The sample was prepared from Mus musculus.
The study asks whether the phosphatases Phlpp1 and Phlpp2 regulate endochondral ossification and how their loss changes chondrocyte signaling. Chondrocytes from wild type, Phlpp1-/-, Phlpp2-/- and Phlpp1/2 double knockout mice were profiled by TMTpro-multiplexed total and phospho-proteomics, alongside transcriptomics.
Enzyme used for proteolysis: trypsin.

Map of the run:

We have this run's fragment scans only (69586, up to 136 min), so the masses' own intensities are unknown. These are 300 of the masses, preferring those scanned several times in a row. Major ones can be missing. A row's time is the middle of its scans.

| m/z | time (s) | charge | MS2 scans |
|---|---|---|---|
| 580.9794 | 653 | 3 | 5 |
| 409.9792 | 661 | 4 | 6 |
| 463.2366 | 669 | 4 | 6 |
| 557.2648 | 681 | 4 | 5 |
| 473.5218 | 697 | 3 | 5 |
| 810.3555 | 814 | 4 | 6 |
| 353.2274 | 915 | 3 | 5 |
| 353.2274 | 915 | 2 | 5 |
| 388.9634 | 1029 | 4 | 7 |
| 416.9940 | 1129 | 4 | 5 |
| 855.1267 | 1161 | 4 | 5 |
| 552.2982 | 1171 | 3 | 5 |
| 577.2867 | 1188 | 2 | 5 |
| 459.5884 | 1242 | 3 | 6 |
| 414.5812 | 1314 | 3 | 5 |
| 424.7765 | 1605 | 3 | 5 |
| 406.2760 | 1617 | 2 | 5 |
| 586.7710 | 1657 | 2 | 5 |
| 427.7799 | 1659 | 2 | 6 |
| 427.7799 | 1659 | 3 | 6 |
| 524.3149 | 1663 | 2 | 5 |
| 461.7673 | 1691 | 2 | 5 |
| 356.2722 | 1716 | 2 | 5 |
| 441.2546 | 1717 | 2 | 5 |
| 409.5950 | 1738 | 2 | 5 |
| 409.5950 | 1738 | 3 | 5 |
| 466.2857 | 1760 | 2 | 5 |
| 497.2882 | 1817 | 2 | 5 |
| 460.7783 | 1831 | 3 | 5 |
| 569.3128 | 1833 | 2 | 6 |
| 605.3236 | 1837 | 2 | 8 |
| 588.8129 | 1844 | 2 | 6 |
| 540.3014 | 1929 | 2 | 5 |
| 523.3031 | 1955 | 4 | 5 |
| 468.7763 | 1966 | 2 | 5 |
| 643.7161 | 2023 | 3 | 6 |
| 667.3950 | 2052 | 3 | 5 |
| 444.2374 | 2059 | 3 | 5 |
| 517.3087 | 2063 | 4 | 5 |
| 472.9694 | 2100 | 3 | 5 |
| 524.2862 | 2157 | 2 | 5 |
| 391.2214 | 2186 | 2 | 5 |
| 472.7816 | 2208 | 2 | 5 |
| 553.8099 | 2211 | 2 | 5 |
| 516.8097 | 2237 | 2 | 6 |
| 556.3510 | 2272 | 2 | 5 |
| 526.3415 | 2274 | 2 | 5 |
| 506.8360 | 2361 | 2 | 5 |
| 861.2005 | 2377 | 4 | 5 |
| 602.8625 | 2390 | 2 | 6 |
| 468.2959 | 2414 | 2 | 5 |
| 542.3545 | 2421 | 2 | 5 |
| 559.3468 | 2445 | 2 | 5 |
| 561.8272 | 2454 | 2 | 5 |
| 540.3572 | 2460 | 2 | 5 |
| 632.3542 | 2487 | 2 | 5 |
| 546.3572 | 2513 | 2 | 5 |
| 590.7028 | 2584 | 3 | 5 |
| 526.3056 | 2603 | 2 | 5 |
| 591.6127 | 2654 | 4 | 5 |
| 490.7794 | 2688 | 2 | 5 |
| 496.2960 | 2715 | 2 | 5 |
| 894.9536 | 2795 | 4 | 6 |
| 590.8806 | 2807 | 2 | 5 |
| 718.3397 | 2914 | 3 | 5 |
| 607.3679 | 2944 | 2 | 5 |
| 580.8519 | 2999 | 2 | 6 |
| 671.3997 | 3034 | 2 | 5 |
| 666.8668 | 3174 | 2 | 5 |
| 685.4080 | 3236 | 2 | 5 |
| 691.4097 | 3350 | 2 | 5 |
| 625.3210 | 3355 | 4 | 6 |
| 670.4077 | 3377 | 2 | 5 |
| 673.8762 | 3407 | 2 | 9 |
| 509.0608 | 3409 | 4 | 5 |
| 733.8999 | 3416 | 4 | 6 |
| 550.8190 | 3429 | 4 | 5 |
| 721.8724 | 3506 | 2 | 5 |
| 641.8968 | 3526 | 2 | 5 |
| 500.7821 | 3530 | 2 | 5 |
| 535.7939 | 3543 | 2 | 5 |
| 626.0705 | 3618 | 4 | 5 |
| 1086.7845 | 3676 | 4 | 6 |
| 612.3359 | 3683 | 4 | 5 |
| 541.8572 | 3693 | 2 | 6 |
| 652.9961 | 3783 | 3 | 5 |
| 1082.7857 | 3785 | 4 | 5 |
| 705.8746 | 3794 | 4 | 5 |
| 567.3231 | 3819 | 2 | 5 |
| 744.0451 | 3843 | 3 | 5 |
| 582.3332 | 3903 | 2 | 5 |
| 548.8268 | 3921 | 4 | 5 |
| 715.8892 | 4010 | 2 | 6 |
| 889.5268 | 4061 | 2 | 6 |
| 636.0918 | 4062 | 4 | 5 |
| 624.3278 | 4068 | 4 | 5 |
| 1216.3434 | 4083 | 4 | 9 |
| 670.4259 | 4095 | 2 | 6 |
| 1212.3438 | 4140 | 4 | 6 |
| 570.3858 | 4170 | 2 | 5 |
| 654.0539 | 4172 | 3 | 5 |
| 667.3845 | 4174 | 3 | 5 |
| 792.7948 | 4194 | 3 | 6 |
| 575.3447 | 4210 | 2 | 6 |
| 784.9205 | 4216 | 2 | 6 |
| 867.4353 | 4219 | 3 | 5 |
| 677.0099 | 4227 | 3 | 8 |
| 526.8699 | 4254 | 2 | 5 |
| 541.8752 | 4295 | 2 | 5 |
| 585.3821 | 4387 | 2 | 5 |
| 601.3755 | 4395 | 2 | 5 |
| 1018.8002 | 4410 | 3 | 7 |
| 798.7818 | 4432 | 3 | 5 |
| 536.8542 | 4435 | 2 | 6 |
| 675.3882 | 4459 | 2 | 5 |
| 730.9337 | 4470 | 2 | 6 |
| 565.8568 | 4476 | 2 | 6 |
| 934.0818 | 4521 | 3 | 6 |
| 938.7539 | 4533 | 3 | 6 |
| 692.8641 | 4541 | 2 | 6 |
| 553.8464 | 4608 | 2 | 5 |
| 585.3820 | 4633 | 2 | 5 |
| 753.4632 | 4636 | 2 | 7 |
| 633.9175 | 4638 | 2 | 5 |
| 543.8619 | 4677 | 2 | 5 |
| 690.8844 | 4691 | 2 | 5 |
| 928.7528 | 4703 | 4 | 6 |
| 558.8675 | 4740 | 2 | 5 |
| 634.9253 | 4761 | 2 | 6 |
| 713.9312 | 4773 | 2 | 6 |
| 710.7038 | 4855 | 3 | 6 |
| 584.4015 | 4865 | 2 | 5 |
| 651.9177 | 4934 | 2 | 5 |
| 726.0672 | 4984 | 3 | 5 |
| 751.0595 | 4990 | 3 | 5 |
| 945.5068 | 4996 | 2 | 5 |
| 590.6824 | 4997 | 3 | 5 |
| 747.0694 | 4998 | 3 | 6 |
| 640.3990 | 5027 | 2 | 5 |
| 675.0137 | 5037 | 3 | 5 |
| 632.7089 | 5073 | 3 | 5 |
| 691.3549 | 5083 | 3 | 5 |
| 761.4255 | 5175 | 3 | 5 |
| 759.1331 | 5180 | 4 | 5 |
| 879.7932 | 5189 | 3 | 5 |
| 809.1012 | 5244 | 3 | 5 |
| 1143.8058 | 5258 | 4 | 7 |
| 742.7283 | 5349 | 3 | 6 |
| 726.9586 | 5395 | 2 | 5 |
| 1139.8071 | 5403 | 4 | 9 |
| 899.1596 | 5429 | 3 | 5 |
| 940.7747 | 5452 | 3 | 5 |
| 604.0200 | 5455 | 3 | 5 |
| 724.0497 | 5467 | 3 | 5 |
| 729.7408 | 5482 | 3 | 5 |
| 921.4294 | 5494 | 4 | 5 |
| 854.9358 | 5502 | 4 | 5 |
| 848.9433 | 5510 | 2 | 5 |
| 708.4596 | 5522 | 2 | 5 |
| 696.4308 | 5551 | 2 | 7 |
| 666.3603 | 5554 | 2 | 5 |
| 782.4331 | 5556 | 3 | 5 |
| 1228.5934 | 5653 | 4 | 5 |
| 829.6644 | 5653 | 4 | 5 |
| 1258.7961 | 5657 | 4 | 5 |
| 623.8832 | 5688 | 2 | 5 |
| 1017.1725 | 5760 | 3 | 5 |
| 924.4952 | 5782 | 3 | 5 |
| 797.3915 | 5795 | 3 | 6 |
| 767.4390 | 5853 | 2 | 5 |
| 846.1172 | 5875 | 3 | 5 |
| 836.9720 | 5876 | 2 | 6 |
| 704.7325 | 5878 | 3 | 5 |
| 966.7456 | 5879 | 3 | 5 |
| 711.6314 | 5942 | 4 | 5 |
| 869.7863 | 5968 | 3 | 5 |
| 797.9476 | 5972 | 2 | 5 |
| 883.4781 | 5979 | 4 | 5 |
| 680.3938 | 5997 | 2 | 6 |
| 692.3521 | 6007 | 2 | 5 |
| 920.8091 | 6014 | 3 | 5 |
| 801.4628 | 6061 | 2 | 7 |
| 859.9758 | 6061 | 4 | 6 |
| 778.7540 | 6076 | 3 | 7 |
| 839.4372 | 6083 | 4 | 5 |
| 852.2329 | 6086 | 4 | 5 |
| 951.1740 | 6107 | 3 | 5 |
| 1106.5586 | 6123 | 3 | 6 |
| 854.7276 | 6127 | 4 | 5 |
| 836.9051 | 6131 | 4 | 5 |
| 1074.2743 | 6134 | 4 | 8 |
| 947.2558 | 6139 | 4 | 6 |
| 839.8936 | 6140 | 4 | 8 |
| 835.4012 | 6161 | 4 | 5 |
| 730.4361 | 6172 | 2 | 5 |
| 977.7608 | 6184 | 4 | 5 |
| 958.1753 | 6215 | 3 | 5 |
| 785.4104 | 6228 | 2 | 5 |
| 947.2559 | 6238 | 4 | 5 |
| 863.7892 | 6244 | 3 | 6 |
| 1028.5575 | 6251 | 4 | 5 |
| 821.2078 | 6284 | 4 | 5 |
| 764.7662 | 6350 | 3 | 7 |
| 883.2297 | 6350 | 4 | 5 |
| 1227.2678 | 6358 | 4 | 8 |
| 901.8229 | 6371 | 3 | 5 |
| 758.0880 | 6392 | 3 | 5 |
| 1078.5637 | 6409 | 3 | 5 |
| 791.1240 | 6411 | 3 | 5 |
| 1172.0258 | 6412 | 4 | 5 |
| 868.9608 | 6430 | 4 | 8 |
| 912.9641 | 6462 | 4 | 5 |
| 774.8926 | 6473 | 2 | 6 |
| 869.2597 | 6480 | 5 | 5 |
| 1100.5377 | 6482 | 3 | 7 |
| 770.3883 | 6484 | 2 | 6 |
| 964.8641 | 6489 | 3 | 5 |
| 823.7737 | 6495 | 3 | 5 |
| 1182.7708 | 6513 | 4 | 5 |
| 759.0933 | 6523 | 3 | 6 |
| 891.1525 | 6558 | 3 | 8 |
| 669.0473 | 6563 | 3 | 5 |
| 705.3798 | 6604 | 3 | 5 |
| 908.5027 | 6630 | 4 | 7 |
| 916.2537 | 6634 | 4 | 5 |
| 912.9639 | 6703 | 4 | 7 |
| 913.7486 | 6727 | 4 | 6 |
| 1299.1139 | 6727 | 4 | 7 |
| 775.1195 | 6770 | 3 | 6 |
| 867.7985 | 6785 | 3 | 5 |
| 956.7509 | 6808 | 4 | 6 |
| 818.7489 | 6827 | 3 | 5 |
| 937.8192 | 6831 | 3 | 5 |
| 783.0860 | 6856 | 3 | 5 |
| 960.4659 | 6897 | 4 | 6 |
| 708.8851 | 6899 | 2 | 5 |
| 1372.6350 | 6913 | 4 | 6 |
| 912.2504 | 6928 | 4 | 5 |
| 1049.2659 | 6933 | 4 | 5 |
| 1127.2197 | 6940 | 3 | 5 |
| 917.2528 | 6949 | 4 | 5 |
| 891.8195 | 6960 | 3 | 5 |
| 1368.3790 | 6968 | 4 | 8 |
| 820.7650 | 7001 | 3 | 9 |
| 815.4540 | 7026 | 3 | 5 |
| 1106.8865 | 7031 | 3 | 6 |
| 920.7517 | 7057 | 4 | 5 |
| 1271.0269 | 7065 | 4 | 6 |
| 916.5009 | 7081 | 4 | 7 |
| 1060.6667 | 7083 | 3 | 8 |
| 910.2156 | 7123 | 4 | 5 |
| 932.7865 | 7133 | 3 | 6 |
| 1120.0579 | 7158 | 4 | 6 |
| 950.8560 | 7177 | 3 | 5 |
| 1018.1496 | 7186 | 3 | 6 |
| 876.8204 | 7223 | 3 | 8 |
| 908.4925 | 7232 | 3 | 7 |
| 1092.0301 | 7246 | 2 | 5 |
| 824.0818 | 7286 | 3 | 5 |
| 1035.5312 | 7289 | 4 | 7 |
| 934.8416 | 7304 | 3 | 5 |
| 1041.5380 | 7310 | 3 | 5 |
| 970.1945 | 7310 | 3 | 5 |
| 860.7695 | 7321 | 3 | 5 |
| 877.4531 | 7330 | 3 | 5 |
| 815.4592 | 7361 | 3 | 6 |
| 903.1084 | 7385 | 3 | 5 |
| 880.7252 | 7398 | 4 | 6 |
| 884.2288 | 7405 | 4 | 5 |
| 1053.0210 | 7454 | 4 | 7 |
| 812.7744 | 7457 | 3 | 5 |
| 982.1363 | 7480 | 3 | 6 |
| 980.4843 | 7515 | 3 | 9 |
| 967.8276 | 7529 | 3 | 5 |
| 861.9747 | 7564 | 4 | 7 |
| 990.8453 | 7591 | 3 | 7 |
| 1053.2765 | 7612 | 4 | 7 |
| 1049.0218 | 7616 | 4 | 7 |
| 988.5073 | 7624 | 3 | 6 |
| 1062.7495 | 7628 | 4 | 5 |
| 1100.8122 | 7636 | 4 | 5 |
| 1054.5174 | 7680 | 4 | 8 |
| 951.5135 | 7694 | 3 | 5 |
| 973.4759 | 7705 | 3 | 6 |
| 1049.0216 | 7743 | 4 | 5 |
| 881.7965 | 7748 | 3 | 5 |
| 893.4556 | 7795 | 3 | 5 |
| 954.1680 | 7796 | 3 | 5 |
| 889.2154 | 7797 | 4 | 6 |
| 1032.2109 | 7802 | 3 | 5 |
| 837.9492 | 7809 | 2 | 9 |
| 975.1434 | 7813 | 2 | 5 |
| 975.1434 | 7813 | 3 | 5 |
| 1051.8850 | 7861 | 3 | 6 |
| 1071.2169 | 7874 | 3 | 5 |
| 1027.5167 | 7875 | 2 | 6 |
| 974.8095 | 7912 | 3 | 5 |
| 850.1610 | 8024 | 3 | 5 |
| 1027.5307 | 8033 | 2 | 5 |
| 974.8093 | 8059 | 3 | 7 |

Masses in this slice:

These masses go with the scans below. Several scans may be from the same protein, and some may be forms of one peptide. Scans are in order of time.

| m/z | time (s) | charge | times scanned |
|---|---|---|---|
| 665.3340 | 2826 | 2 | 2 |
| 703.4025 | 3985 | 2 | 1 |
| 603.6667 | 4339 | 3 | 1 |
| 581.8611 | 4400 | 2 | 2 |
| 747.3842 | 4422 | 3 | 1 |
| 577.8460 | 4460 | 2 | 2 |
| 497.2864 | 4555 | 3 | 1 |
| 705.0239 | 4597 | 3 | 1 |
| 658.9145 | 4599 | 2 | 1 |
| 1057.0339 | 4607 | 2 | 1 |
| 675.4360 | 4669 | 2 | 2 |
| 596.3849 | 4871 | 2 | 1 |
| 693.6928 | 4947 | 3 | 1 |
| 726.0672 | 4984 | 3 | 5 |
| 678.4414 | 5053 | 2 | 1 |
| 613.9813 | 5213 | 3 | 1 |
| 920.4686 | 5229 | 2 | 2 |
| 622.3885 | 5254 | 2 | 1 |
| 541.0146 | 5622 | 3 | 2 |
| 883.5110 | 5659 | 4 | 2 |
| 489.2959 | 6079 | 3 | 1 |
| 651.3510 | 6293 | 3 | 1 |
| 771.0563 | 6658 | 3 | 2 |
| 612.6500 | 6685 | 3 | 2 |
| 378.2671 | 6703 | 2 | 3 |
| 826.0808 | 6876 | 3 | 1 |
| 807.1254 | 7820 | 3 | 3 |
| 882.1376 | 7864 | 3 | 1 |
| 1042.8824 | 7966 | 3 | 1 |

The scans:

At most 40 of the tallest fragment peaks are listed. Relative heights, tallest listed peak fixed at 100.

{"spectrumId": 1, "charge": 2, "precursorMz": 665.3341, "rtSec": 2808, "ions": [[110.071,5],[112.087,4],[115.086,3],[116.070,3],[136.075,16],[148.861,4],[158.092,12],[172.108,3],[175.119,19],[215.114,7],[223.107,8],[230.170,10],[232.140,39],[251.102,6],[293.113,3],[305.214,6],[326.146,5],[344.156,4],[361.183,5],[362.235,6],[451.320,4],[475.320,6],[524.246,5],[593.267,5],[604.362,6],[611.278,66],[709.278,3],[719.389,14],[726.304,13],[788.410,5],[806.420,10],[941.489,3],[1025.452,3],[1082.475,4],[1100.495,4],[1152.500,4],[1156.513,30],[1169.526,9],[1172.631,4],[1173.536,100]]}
Top candidate: [+304.2071]-GLEDSYEGR
Match confidence: near certain
Close rivals: n/a
Interpreted peaks: {"112.087": "imm(R-NH3)", "136.075": "imm(Y)", "158.092": "y1-NH3", "175.119": "y1", "215.114": "y2-NH3", "223.107": "SY-CO internal", "232.140": "y2", "251.102": "SY internal", "293.113": "YE internal", "305.214": "whole tag", "344.156": "y3-NH3", "361.183": "y3", "362.235": "b1", "475.320": "b2", "524.246": "y4", "593.267": "y5-H2O", "604.362": "b3", "611.278": "y5", "709.278": "y6-NH3", "719.389": "b4", "726.304": "y6", "788.410": "b5-H2O", "806.420": "b5"}

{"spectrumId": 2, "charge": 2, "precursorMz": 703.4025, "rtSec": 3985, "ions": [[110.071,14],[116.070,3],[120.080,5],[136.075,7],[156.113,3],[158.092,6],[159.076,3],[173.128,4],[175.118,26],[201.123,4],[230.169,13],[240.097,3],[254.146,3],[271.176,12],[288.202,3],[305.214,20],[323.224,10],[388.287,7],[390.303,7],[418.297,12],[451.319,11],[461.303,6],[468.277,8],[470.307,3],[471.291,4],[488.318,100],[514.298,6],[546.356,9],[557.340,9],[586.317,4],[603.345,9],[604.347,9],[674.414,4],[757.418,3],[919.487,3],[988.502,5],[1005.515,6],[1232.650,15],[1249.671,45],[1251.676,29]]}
Top candidate: [+304.2071]-LQEENSILR
Match confidence: very likely
Close rivals: n/a
Interpreted peaks: {"158.092": "y1-NH3", "173.128": "SI-CO internal", "175.118": "y1", "201.123": "SI internal", "271.176": "y2-NH3", "288.202": "y2", "305.214": "whole tag", "390.303": "a1", "418.297": "b1", "470.307": "y4-H2O", "471.291": "y4-NH3", "488.318": "y4", "546.356": "b2", "988.502": "y8", "1005.515": "b6"}

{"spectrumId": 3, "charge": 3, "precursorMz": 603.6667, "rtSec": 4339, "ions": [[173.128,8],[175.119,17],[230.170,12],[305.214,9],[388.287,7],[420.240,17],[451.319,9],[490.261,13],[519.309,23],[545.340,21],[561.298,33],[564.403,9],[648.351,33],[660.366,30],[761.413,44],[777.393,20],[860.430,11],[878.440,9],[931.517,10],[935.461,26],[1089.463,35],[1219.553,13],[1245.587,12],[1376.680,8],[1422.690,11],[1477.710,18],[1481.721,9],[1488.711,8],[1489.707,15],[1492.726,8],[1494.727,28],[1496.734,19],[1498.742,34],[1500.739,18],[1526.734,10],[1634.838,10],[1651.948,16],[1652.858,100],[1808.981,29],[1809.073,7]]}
Top candidate: [+304.2071]-GSLLGC[+57.0215]SINISDIR
Match confidence: toss-up
Close rivals: n/a
Interpreted peaks: {"175.119": "y1", "305.214": "whole tag", "490.261": "y4", "1808.981": "precursor"}

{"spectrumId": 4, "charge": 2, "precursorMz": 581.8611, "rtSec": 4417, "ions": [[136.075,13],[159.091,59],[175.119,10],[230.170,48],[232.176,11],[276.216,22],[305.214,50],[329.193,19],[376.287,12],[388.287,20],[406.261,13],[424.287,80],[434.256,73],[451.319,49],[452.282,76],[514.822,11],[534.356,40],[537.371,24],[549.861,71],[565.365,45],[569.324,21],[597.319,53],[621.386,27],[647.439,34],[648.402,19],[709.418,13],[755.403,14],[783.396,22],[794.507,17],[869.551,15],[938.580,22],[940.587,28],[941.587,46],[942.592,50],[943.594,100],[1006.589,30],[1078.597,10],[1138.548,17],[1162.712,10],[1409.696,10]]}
Top candidate: no reliable match

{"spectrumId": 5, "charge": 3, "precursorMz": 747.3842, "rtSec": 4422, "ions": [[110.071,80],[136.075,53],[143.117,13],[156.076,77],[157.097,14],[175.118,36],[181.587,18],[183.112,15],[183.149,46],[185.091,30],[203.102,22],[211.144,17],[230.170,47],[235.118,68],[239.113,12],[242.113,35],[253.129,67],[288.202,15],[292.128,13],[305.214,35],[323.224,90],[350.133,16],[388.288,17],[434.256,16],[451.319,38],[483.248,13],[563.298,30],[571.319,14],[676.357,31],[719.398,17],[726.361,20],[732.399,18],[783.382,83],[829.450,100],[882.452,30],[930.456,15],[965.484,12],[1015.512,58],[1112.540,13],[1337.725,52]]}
Top candidate: [+304.2071]-EEYGVTELGEPSNSAVVR
Match confidence: near certain
Close rivals: n/a
Interpreted peaks: {"136.075": "imm(Y)", "175.118": "y1", "305.214": "whole tag", "350.133": "EYG internal", "434.256": "b1", "563.298": "b2", "726.361": "b3", "732.399": "y7", "783.382": "b4", "829.450": "y8", "882.452": "b5", "965.484": "b6-H2O", "1015.512": "y10", "1112.540": "b7"}

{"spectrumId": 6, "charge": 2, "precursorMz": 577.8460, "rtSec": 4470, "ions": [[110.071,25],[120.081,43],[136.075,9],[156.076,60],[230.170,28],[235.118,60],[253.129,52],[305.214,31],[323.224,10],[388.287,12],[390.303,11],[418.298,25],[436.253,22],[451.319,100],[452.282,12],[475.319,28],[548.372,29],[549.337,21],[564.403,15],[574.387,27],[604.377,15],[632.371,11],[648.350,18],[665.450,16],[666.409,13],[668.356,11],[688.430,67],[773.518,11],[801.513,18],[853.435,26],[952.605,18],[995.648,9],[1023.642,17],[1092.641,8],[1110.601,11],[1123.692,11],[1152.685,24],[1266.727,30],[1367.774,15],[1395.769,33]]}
Top candidate: [+304.2071]-IGVNLTPH
Match confidence: near certain
Close rivals: n/a
Interpreted peaks: {"110.071": "imm(H)", "156.076": "y1", "235.118": "y2-H2O", "253.129": "y2", "305.214": "whole tag", "390.303": "a1", "418.298": "b1", "475.319": "b2", "574.387": "b3", "688.430": "b4", "773.518": "a5", "801.513": "b5"}

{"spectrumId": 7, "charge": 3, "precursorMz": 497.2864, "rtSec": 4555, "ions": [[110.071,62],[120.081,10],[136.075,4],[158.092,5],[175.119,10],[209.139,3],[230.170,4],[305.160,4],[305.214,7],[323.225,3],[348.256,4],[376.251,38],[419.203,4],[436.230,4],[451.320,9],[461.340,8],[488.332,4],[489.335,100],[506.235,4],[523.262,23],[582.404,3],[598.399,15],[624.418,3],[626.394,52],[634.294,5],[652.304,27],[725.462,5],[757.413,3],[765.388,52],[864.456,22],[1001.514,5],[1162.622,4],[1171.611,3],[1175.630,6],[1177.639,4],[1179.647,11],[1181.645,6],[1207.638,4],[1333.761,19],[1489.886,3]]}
Top candidate: [+304.2071]-ALHVLESGGFR
Match confidence: near certain
Close rivals: n/a
Interpreted peaks: {"110.071": "imm(H)", "120.081": "imm(F)", "158.092": "y1-NH3", "175.119": "y1", "305.160": "y2-NH3", "305.214": "whole tag", "348.256": "a1", "376.251": "b1", "419.203": "y4-NH3", "436.230": "y4", "461.340": "a2", "489.335": "b2", "506.235": "y5-NH3", "523.262": "y5", "598.399": "a3", "626.394": "b3", "634.294": "y6-H2O", "652.304": "y6", "725.462": "b4", "765.388": "y7", "864.456": "y8", "1001.514": "y9"}

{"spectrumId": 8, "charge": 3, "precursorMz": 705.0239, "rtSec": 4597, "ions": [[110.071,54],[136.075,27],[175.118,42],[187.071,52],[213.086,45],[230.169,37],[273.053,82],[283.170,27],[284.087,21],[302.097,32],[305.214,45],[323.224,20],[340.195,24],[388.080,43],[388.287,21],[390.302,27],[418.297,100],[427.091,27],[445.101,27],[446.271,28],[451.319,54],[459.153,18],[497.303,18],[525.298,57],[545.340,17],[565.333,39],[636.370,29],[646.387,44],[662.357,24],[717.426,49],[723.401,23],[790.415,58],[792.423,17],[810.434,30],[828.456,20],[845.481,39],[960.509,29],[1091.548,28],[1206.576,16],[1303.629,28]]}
Top candidate: [+304.2071]-IM[+15.9949]ASSPDMDQATVSALR
Match confidence: near certain
Close rivals: n/a
Interpreted peaks: {"175.118": "y1", "213.086": "PD internal", "305.214": "whole tag", "390.302": "a1", "418.297": "b1", "446.271": "y4", "459.153": "PDMD internal", "545.340": "y5", "565.333": "b2", "636.370": "b3", "646.387": "y6", "717.426": "y7", "723.401": "b4", "792.423": "b5-H2O", "810.434": "b5", "828.456": "y8-NH3", "845.481": "y8", "960.509": "y9", "1091.548": "y10", "1206.576": "y11", "1303.629": "y12"}

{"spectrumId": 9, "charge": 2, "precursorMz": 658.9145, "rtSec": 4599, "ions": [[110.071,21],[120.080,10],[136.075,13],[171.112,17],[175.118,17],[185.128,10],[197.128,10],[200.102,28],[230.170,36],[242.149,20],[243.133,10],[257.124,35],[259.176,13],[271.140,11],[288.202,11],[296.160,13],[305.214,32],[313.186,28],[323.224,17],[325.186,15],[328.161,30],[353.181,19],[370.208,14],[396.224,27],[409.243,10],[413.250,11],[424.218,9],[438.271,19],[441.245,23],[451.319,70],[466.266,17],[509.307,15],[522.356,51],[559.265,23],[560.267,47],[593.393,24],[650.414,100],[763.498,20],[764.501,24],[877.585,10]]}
Top candidate: LGAQALLGAAK[+304.2071]
Match confidence: near certain
Close rivals: n/a
Interpreted peaks: {"171.112": "b2", "200.102": "GAA internal", "242.149": "b3", "257.124": "GAQ internal", "271.140": "AQA internal", "305.214": "whole tag", "313.186": "QAL internal", "328.161": "GAQA internal", "353.181": "b4-NH3", "370.208": "b4", "413.250": "a5", "424.218": "b5-NH3", "441.245": "b5", "451.319": "y1", "522.356": "y2", "593.393": "y3", "650.414": "y4", "763.498": "y5"}

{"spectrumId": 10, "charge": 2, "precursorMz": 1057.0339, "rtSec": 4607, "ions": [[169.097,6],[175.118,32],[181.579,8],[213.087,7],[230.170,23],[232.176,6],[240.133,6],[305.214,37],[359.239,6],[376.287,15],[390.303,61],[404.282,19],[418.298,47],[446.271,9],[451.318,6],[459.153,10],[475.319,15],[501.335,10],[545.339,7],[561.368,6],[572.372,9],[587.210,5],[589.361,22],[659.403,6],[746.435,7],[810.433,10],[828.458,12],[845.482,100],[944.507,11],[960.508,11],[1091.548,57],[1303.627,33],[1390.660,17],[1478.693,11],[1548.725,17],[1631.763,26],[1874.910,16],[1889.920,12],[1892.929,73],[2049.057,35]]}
Same neutral mass as scan 8, in a different charge state and at about the same time. Shared peaks include scan 8's b5, y1, y4, y5, y8, y9, y10 and y12.
Top candidate: [+304.2071]-IM[+15.9949]ASSPDMDQATVSALR
Match confidence: near certain
Close rivals: n/a
Interpreted peaks: {"175.118": "y1", "213.087": "PD internal", "305.214": "whole tag", "359.239": "y3", "390.303": "a1", "418.298": "b1", "446.271": "y4", "459.153": "PDMD internal", "501.335": "b2-CH4SO", "545.339": "y5", "572.372": "b3-CH4SO", "587.210": "PDMDQ internal", "659.403": "b4-CH4SO", "746.435": "b5-CH4SO", "810.433": "b5", "828.458": "y8-NH3", "845.482": "y8", "960.508": "y9", "1091.548": "y10", "1303.627": "y12", "1390.660": "y13", "1548.725": "y15", "1631.763": "y16-CH4SO"}

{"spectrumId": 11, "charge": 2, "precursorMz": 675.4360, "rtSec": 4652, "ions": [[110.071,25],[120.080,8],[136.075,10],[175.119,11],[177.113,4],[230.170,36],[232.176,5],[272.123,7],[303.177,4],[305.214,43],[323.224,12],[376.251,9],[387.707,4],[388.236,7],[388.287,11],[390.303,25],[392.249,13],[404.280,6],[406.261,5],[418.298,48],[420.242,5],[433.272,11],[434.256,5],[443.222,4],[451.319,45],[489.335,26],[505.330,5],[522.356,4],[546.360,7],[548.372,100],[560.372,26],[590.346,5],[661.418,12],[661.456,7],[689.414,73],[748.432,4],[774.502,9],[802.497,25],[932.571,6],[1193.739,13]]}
Top candidate: [+304.2071]-IAAEIPK[+304.2071]
Match confidence: very likely
Close rivals: n/a
Interpreted peaks: {"272.123": "AAE internal", "305.214": "whole tag", "390.303": "a1", "418.298": "b1", "451.319": "y1", "489.335": "b2", "548.372": "y2", "560.372": "b3", "661.418": "a4", "661.456": "y3", "689.414": "b4", "774.502": "a5", "802.497": "b5", "932.571": "y6"}

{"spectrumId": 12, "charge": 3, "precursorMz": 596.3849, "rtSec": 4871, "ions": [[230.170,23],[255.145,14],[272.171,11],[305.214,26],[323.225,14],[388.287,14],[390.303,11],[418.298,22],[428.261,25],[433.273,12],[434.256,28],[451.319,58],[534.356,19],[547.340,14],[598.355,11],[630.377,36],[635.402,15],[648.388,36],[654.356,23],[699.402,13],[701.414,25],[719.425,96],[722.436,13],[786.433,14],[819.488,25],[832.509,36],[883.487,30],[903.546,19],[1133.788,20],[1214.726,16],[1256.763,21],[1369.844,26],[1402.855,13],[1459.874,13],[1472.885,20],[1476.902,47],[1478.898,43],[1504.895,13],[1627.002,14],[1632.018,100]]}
Top candidate: unassigned

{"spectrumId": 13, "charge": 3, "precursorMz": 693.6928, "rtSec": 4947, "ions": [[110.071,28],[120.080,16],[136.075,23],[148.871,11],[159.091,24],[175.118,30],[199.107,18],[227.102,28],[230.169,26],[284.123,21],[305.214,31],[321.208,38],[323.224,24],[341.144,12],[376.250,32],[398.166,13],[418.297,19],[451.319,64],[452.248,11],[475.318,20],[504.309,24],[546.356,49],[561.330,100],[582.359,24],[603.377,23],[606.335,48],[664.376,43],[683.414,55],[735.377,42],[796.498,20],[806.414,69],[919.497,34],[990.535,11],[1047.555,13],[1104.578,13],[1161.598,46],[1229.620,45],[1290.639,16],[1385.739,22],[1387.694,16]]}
Top candidate: [+304.2071]-AQGMPEGGGALAEGFQVR
Match confidence: near certain
Close rivals: n/a
Interpreted peaks: {"120.080": "imm(F)", "175.118": "y1", "199.107": "PE-CO internal", "227.102": "PE internal", "284.123": "PEG internal", "305.214": "whole tag", "341.144": "PEGG internal", "376.250": "b1", "398.166": "PEGGG internal", "504.309": "b2", "561.330": "b3", "606.335": "y5", "735.377": "y6", "806.414": "y7", "919.497": "y8", "990.535": "y9", "1047.555": "y10", "1104.578": "y11", "1161.598": "y12", "1290.639": "y13", "1387.694": "y14"}

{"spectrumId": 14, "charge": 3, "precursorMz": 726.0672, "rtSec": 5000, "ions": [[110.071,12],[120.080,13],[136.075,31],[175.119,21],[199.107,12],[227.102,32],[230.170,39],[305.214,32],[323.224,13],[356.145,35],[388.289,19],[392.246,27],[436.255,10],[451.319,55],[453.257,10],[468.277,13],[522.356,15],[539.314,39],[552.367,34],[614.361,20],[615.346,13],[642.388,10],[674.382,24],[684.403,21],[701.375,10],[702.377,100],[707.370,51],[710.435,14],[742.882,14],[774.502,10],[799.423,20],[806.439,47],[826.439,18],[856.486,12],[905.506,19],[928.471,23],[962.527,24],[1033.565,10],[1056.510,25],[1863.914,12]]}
Top candidate: [+304.2071]-MVGDVVGAQAYASTAK[+304.2071]
Match confidence: near certain
Close rivals: n/a
Interpreted peaks: {"136.075": "imm(Y)", "305.214": "whole tag", "436.255": "b1", "451.319": "y1", "522.356": "y2", "707.370": "b4", "710.435": "y4", "806.439": "b5", "905.506": "b6", "962.527": "b7", "1033.565": "b8"}

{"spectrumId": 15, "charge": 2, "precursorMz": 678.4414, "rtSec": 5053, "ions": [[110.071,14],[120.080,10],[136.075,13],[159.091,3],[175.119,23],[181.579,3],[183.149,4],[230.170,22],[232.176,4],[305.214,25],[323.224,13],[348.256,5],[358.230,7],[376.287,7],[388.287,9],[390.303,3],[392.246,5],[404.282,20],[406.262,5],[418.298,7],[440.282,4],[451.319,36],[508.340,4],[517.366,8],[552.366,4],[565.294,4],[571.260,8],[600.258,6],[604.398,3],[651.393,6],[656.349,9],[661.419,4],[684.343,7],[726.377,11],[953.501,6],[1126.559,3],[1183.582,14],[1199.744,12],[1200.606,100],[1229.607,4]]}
Top candidate: [+304.2071]-VLSSLTK[+304.2071]
Match confidence: near certain
Close rivals: n/a
Interpreted peaks: {"305.214": "whole tag", "376.287": "a1", "404.282": "b1", "451.319": "y1", "517.366": "b2", "552.366": "y2", "604.398": "b3"}

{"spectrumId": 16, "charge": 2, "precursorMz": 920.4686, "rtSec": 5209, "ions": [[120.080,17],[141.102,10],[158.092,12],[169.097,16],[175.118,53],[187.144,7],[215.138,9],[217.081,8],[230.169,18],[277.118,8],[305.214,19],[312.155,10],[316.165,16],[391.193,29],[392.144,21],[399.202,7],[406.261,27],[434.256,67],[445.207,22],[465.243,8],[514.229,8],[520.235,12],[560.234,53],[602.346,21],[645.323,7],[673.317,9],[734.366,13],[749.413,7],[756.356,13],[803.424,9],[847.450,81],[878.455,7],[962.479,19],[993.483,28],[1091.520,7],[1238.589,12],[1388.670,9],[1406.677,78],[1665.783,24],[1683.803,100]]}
Top candidate: [+304.2071]-EPAFEDITLESER
Match confidence: near certain
Close rivals: n/a
Interpreted peaks: {"120.080": "imm(F)", "141.102": "PA-CO internal", "158.092": "y1-NH3", "169.097": "PA internal", "175.118": "y1", "187.144": "IT-CO internal", "215.138": "IT internal", "217.081": "ES internal", "277.118": "FE internal", "305.214": "whole tag", "316.165": "PAF internal", "391.193": "y3", "392.144": "FED internal", "406.261": "a1", "434.256": "b1", "445.207": "PAFE internal", "520.235": "y4", "560.234": "PAFED internal", "602.346": "b3", "673.317": "PAFEDI internal", "734.366": "y6", "749.413": "b4", "847.450": "y7", "878.455": "b5", "962.479": "y8", "993.483": "b6", "1091.520": "y9", "1238.589": "y10", "1388.670": "y12-H2O", "1406.677": "y12"}

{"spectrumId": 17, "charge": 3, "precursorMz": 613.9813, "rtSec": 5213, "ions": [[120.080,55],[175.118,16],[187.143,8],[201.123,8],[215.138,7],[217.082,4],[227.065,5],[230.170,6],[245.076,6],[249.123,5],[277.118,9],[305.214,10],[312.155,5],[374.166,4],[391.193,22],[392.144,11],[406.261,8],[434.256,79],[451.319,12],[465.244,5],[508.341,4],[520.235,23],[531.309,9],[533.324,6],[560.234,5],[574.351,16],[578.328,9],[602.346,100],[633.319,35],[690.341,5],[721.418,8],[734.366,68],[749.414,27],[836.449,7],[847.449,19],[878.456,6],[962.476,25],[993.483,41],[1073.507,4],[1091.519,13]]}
Same neutral mass as scan 16, at another charge and at about the same time. Shared peaks include that scan's b6, y1, y3, y4, y6, y7, y8 and y9.
Top candidate: [+304.2071]-EPAFEDITLESER
Match confidence: near certain
Close rivals: n/a
Interpreted peaks: {"120.080": "imm(F)", "175.118": "y1", "187.143": "IT-CO internal", "215.138": "IT internal", "217.082": "ES internal", "227.065": "ED-H2O internal", "245.076": "ED internal", "249.123": "FE-CO internal", "277.118": "FE internal", "305.214": "whole tag", "374.166": "y3-NH3", "391.193": "y3", "392.144": "FED internal", "406.261": "a1", "434.256": "b1", "520.235": "y4", "531.309": "b2", "560.234": "PAFED internal", "574.351": "a3", "602.346": "b3", "633.319": "y5", "721.418": "a4", "734.366": "y6", "749.414": "b4", "847.449": "y7", "878.456": "b5", "962.476": "y8", "993.483": "b6", "1073.507": "y9-H2O", "1091.519": "y9"}

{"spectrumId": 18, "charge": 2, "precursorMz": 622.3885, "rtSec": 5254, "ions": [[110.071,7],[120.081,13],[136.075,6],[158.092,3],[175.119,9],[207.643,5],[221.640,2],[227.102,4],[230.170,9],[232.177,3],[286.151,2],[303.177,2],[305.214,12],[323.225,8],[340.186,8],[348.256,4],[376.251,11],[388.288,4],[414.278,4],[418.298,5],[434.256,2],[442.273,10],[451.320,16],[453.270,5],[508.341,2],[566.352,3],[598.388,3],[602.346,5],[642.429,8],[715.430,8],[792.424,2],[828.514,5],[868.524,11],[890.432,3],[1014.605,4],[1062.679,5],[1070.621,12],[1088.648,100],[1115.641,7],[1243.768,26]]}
Top candidate: [+304.2071]-APELLLGAR
Match confidence: near certain
Close rivals: n/a
Interpreted peaks: {"158.092": "y1-NH3", "175.119": "y1", "286.151": "y3-NH3", "303.177": "y3", "305.214": "whole tag", "348.256": "a1", "376.251": "b1", "602.346": "b3", "642.429": "y6", "715.430": "b4", "828.514": "b5", "868.524": "y8", "1243.768": "precursor"}

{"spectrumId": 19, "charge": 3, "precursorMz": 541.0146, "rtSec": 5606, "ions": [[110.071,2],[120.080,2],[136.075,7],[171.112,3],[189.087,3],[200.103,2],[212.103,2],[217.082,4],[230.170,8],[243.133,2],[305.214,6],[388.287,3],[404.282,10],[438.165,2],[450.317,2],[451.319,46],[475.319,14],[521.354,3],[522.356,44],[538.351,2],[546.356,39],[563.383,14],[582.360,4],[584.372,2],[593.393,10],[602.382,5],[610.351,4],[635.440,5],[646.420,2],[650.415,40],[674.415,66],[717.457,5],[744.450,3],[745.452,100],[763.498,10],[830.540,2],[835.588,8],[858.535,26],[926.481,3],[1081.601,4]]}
Against scan 9, the neutral mass is about 304.21 Da heavier. Recurring here: that scan's y1, y2, y3, y4 and y5. Shifted by that mass: scan 9's b2 to 475.319, b3 to 546.356, b4 to 674.415, b5 to 745.452.
Top candidate: [+304.2071]-LGAQALLGAAK[+304.2071]
Match confidence: near certain
Close rivals: n/a
Interpreted peaks: {"171.112": "LG internal", "200.103": "AQ internal", "305.214": "whole tag", "451.319": "y1", "475.319": "b2", "522.356": "y2", "546.356": "b3", "593.393": "y3", "646.420": "a4", "650.415": "y4", "674.415": "b4", "717.457": "a5", "745.452": "b5", "763.498": "y5", "830.540": "a6", "858.535": "b6"}

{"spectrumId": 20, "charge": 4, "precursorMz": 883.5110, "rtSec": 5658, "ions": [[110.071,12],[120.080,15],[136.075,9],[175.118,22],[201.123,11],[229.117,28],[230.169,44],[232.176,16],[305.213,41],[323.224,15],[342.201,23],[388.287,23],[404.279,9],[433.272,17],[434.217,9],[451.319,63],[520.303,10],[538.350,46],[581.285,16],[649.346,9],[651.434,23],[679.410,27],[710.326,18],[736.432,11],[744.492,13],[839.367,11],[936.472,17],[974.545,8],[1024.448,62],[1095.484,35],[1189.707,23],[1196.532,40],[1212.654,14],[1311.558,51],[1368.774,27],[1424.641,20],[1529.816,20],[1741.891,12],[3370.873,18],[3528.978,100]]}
Top candidate: [+304.2071]-QSTWEK[+304.2071]PDDLK[+304.2071]TPAEQLLSK[+304.2071]
Match confidence: very likely
Close rivals: n/a
Interpreted peaks: {"305.213": "whole tag", "433.272": "b1", "451.319": "y1", "520.303": "b2", "538.350": "y2", "651.434": "y3", "744.492": "LK[+304.2071]TP internal", "936.472": "b5", "974.545": "PDDLK[+304.2071]T internal", "1189.707": "y8", "1368.774": "b6"}

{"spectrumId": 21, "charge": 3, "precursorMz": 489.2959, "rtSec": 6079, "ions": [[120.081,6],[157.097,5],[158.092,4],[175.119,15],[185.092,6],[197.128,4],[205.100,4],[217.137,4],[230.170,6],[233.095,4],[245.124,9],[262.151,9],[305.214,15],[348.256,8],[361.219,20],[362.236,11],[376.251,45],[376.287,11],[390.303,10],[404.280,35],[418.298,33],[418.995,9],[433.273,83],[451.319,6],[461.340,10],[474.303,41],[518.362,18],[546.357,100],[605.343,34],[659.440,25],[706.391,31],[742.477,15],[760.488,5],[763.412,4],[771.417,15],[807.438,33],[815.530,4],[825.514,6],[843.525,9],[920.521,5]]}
Top candidate: [+304.2071]-GAILTTMLVSR
Match confidence: near certain
Close rivals: n/a
Interpreted peaks: {"158.092": "y1-NH3", "175.119": "y1", "205.100": "TM-CO internal", "233.095": "TM internal", "245.124": "y2-NH3", "262.151": "y2", "305.214": "whole tag", "361.219": "y3", "362.236": "b1", "433.273": "b2", "474.303": "y4", "518.362": "a3", "546.357": "b3", "605.343": "y5", "659.440": "b4", "706.391": "y6", "742.477": "b5-H2O", "760.488": "b5", "807.438": "y7", "843.525": "b6-H2O", "920.521": "y8"}

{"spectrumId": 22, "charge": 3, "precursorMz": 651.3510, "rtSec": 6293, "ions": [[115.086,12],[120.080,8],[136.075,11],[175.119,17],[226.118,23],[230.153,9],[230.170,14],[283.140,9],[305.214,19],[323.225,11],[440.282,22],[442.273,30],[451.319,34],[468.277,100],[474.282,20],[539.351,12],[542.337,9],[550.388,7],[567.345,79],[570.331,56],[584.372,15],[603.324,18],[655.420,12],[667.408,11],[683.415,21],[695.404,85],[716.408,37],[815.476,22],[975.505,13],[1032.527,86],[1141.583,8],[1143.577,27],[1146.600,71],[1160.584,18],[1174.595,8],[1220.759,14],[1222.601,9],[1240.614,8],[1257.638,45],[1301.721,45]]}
Top candidate: [+304.2071]-YVQPQGC[+57.0215]VLEWIR
Match confidence: near certain
Close rivals: n/a
Interpreted peaks: {"136.075": "imm(Y)", "175.119": "y1", "226.118": "QP internal", "283.140": "PQG internal", "305.214": "whole tag", "440.282": "a1", "468.277": "b1", "474.282": "y3", "539.351": "a2", "567.345": "b2", "603.324": "y4", "667.408": "a3", "695.404": "b3", "716.408": "y5", "815.476": "y6", "975.505": "y7", "1032.527": "y8", "1160.584": "y9", "1240.614": "y10-NH3", "1257.638": "y10"}

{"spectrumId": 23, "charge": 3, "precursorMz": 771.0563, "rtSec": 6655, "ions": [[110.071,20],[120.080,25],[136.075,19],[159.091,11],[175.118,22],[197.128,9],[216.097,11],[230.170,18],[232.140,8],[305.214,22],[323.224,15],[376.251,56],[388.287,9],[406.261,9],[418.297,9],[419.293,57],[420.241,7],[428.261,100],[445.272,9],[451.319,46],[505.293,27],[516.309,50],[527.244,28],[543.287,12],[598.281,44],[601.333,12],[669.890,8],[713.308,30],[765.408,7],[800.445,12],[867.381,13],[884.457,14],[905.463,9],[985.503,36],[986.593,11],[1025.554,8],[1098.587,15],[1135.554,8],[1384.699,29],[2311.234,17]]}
Top candidate: [+304.2071]-AC[+47.9847]ADATLSQITNNIDPVGR
Match confidence: very likely
Close rivals: n/a
Interpreted peaks: {"175.118": "y1", "197.128": "PV internal", "216.097": "SQ internal", "232.140": "y2", "305.214": "whole tag", "376.251": "b1", "428.261": "y4", "527.244": "b2", "543.287": "y5", "598.281": "b3", "713.308": "b4", "867.381": "b6-H2O", "884.457": "y8", "985.503": "y9", "1098.587": "y10"}

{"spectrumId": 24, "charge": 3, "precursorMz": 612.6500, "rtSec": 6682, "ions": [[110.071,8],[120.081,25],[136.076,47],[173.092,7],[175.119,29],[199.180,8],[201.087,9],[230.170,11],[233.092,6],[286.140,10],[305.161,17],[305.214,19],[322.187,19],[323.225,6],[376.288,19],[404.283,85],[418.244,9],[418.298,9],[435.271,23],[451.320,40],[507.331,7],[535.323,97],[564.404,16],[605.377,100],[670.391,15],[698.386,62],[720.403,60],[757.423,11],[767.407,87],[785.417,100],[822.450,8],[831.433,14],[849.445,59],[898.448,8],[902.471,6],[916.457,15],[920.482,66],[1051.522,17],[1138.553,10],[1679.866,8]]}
Top candidate: [+304.2071]-VMYSMAEDGLLFR
Match confidence: near certain
Close rivals: n/a
Interpreted peaks: {"120.081": "imm(F)", "136.076": "imm(Y)", "173.092": "AE-CO internal", "175.119": "y1", "201.087": "AE internal", "286.140": "DGL internal", "305.161": "y2-NH3", "305.214": "whole tag", "322.187": "y2", "376.288": "a1", "404.283": "b1", "418.244": "y3-NH3", "435.271": "y3", "507.331": "a2", "535.323": "b2", "605.377": "y5", "670.391": "a3", "698.386": "b3", "720.403": "y6", "757.423": "a4", "767.407": "b4-H2O", "785.417": "b4", "831.433": "y7-H2O", "849.445": "y7", "898.448": "b5-H2O", "902.471": "y8-H2O", "916.457": "b5", "920.482": "y8", "1051.522": "y9", "1138.553": "y10"}

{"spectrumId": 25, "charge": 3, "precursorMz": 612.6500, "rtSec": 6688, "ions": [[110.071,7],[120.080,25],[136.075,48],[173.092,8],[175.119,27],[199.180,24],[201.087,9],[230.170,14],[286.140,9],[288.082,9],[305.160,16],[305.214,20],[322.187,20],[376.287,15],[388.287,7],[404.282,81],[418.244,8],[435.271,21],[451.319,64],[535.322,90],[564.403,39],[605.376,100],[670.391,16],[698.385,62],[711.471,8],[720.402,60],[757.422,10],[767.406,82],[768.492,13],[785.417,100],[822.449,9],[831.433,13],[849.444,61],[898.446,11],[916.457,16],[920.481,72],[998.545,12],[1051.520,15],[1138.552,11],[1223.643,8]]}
The same precursor as scan 24 and at about the same time. Shared peaks include that scan's y2, y3, y5, y6, y7, y8, y9 and y10.
Top candidate: [+304.2071]-VMYSMAEDGLLFR
Match confidence: near certain
Close rivals: n/a
Interpreted peaks: {"120.080": "imm(F)", "136.075": "imm(Y)", "173.092": "AE-CO internal", "175.119": "y1", "201.087": "AE internal", "286.140": "DGL internal", "305.160": "y2-NH3", "305.214": "whole tag", "322.187": "y2", "376.287": "a1", "404.282": "b1", "418.244": "y3-NH3", "435.271": "y3", "535.322": "b2", "605.376": "y5", "670.391": "a3", "698.385": "b3", "720.402": "y6", "757.422": "a4", "767.406": "b4-H2O", "785.417": "b4", "831.433": "y7-H2O", "849.444": "y7", "898.446": "b5-H2O", "916.457": "b5", "920.481": "y8", "1051.520": "y9", "1138.552": "y10"}

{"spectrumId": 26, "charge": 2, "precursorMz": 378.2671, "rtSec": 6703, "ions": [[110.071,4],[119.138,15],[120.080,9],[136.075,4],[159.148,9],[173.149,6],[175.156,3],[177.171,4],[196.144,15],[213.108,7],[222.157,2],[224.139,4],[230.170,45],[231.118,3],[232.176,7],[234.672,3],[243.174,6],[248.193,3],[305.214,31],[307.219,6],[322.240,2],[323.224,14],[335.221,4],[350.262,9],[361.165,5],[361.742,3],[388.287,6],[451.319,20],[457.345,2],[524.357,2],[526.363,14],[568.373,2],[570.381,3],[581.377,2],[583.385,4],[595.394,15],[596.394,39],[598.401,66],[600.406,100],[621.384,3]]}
Top candidate: no peptide assigned

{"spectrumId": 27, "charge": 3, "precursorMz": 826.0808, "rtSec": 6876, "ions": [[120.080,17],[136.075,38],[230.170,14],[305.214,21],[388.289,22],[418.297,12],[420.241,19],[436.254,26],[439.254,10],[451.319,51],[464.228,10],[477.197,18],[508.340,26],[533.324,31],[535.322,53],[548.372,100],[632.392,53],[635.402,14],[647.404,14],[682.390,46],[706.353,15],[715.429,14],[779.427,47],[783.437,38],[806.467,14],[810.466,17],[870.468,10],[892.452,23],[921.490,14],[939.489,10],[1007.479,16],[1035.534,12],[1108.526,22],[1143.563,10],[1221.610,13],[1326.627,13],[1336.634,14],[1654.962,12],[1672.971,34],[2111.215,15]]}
Top candidate: [+304.2071]-DIVM[+15.9949]PTYDLTDSVLETMGR
Match confidence: near certain
Close rivals: n/a
Interpreted peaks: {"136.075": "imm(Y)", "305.214": "whole tag", "420.241": "b1", "464.228": "y4", "477.197": "PTYD internal", "533.324": "b2", "632.392": "b3", "706.353": "y6", "715.429": "b4-CH4SO", "779.427": "b4", "892.452": "y8", "1007.479": "y9", "1108.526": "y10", "1221.610": "y11", "1336.634": "y12"}
Probable second peptide in the scan: [+304.2071]-IQTYLESTK[+304.2071]PIIDLYEEM[+15.9949]GK[+304.2071] [z=4] - y1 451.319, y2 508.340, b3 647.404, b4 810.466, b9 1672.971, b13 2111.215

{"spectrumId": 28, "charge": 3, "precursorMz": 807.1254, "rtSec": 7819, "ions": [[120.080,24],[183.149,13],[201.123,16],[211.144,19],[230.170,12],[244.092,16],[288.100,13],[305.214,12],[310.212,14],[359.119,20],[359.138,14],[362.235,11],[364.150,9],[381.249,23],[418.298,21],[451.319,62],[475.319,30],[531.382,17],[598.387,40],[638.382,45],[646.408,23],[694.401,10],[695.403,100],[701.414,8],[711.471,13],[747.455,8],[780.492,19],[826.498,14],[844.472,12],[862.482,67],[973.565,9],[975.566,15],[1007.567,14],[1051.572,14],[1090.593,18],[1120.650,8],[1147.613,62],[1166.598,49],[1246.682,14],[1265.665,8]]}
Top candidate: [+304.2071]-LLDTDLDGVVTFDLFK[+304.2071]
Match confidence: near certain
Close rivals: n/a
Interpreted peaks: {"120.080": "imm(F)", "201.123": "VT internal", "305.214": "whole tag", "364.150": "TFD internal", "418.298": "b1", "451.319": "y1", "531.382": "b2", "598.387": "y2", "646.408": "b3", "711.471": "y3", "747.455": "b4", "826.498": "y4", "844.472": "b5-H2O", "862.482": "b5", "973.565": "y5", "975.566": "b6", "1090.593": "b7", "1147.613": "b8", "1246.682": "b9"}

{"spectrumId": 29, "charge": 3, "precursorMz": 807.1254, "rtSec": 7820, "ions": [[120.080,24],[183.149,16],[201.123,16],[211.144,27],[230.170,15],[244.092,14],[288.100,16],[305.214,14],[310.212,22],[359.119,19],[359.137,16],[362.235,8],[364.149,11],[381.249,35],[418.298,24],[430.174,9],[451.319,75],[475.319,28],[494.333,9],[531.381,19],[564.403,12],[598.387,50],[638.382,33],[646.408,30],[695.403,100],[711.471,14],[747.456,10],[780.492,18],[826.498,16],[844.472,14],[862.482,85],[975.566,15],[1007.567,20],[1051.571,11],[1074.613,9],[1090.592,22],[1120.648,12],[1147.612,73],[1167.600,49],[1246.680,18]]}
The same precursor as scan 28 and at about the same time. Recurring here: scan 28's b6, b7, b8, b9, y1, y2, y3 and y4.
Top candidate: [+304.2071]-LLDTDLDGVVTFDLFK[+304.2071]
Match confidence: near certain
Close rivals: n/a
Interpreted peaks: {"120.080": "imm(F)", "201.123": "VT internal", "305.214": "whole tag", "364.149": "TFD internal", "418.298": "b1", "451.319": "y1", "531.381": "b2", "598.387": "y2", "646.408": "b3", "711.471": "y3", "747.456": "b4", "826.498": "y4", "844.472": "b5-H2O", "862.482": "b5", "975.566": "b6", "1074.613": "y6", "1090.592": "b7", "1147.612": "b8", "1246.680": "b9"}

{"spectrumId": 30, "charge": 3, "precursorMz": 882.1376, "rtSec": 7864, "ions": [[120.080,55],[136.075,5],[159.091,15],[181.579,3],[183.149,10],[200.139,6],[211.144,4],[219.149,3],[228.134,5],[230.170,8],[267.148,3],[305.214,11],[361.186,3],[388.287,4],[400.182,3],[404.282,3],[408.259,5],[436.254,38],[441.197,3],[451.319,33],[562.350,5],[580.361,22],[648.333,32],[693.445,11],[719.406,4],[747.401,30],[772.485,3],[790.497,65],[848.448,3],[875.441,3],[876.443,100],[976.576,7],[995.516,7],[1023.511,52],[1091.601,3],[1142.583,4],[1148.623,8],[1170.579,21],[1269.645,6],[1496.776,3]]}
Top candidate: [+304.2071]-MPDVEFFVNLGDWPLEK[+304.2071]
Match confidence: near certain
Close rivals: n/a
Interpreted peaks: {"120.080": "imm(F)", "159.091": "imm(W)", "183.149": "PL-CO internal", "200.139": "NL-CO internal", "211.144": "PL internal", "228.134": "NL internal", "305.214": "whole tag", "361.186": "FVN internal", "400.182": "NLGD internal", "408.259": "a1", "436.254": "b1", "441.197": "PDVE internal", "451.319": "y1", "562.350": "y2-H2O", "580.361": "y2", "648.333": "b3", "693.445": "y3", "719.406": "a4", "747.401": "b4", "772.485": "y4-H2O", "790.497": "y4", "848.448": "a5", "876.443": "b5", "976.576": "y5", "995.516": "a6", "1023.511": "b6", "1091.601": "y6", "1142.583": "a7", "1148.623": "y7", "1170.579": "b7", "1269.645": "b8", "1496.776": "b10"}

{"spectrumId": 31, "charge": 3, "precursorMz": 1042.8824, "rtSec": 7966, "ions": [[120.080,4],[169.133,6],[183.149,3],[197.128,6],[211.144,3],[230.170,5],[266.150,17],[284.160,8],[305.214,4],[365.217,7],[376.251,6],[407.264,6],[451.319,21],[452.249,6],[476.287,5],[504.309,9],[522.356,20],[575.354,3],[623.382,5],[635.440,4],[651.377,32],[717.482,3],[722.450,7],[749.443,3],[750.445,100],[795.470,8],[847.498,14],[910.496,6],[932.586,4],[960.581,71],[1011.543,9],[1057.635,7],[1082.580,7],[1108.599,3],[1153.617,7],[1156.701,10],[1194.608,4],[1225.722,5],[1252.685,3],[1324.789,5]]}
Top candidate: [+304.2071]-LSIVDDEATLNGMGLVITQALSEYNR
Match confidence: toss-up
Close rivals: n/a
Interpreted peaks: {"305.214": "whole tag", "717.482": "b4", "1194.608": "y10"}

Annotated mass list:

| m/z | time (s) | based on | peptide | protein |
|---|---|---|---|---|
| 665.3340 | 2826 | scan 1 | [+304.2071]-GLEDSYEGR | Plbd2 |
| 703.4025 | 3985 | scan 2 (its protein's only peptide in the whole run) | [+304.2071]-LQEENSILR | Nin (rests on one peptide) |
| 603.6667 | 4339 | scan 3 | [+304.2071]-GSLLGC[+57.0215]SINISDIR (uncertain) | Capn1, if the peptide is right |
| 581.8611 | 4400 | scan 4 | no label | - |
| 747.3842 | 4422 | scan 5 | [+304.2071]-EEYGVTELGEPSNSAVVR | Ifitm2 |
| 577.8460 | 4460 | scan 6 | [+304.2071]-IGVNLTPH | Pycr1 |
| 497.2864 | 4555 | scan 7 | [+304.2071]-ALHVLESGGFR | Pycr1 |
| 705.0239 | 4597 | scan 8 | [+304.2071]-IM[+15.9949]ASSPDMDQATVSALR | Pycr1 |
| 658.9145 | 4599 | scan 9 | LGAQALLGAAK[+304.2071] | Pycr1 (or a close relative) |
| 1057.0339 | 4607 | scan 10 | [+304.2071]-IM[+15.9949]ASSPDMDQATVSALR | Pycr1 |
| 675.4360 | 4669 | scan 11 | [+304.2071]-IAAEIPK[+304.2071] | Poglut2 (or a close relative) |
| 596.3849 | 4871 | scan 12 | no label | - |
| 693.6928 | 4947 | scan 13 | [+304.2071]-AQGMPEGGGALAEGFQVR | Mfn2 |
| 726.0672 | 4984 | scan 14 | [+304.2071]-MVGDVVGAQAYASTAK[+304.2071] | Ifitm2 |
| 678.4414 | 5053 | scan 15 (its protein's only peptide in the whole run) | [+304.2071]-VLSSLTK[+304.2071] | Taf5 (rests on one peptide) |
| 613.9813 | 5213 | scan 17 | [+304.2071]-EPAFEDITLESER | Prpf40a |
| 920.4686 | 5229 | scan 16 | [+304.2071]-EPAFEDITLESER | Prpf40a |
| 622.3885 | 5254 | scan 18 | [+304.2071]-APELLLGAR | Cdk8 (or a close relative) |
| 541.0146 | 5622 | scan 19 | [+304.2071]-LGAQALLGAAK[+304.2071] | Pycr1 (or a close relative) |
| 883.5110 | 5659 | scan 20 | [+304.2071]-QSTWEK[+304.2071]PDDLK[+304.2071]TPAEQLLSK[+304.2071] | Prpf40a |
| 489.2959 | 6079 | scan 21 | [+304.2071]-GAILTTMLVSR | Camk2g |
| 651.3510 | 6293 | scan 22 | [+304.2071]-YVQPQGC[+57.0215]VLEWIR | Plbd2 |
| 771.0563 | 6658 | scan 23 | [+304.2071]-AC[+47.9847]ADATLSQITNNIDPVGR | Gnb1 |
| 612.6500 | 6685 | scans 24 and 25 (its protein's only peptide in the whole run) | [+304.2071]-VMYSMAEDGLLFR | Slc7a3 (rests on one peptide) |
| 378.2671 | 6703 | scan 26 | no label | - |
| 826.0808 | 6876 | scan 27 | [+304.2071]-DIVM[+15.9949]PTYDLTDSVLETMGR | Poglut2 |
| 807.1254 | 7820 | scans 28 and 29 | [+304.2071]-LLDTDLDGVVTFDLFK[+304.2071] | Capn1 |
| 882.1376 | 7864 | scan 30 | [+304.2071]-MPDVEFFVNLGDWPLEK[+304.2071] | Poglut2 |
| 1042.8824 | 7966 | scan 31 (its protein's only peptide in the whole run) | [+304.2071]-LSIVDDEATLNGMGLVITQALSEYNR (uncertain) | Armh3, if the peptide is right (rests on one peptide) |

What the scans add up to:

- Scans 1 and 22: 2 peptides of Putative phospholipase B-like 2 (Plbd2, Q3TCN2). These scans cover residues 196-204 and 341-353 of its 594 residues.
- Scans 5 and 14: 2 peptides of Interferon-induced transmembrane protein 2 (Ifitm2, Q99J93). These scans cover residues 24-41 and 88-103 of its 144 residues.
- Scans 6, 7, 8, 9, 10 and 19: 4 peptides of Pyrroline-5-carboxylate reductase 1, mitochondrial (Pycr1, Q922W5). These scans cover residues 30-46, 48-55, 205-215 and 241-251 of its 309 residues. 1 of the peptides could also come from a close relative.
- Scans 11, 27 and 30: 3 peptides of Protein O-glucosyltransferase 2 (Poglut2, Q9JHP7). These scans cover residues 175-181, 227-243 and 264-282 of its 502 residues. 1 of the peptides could also come from a close relative.
- Scans 16, 17 and 20: 2 peptides of Pre-mRNA-processing factor 40 homolog A (Prpf40a, Q9R1C7). These scans cover residues 165-184 and 773-785 of its 953 residues.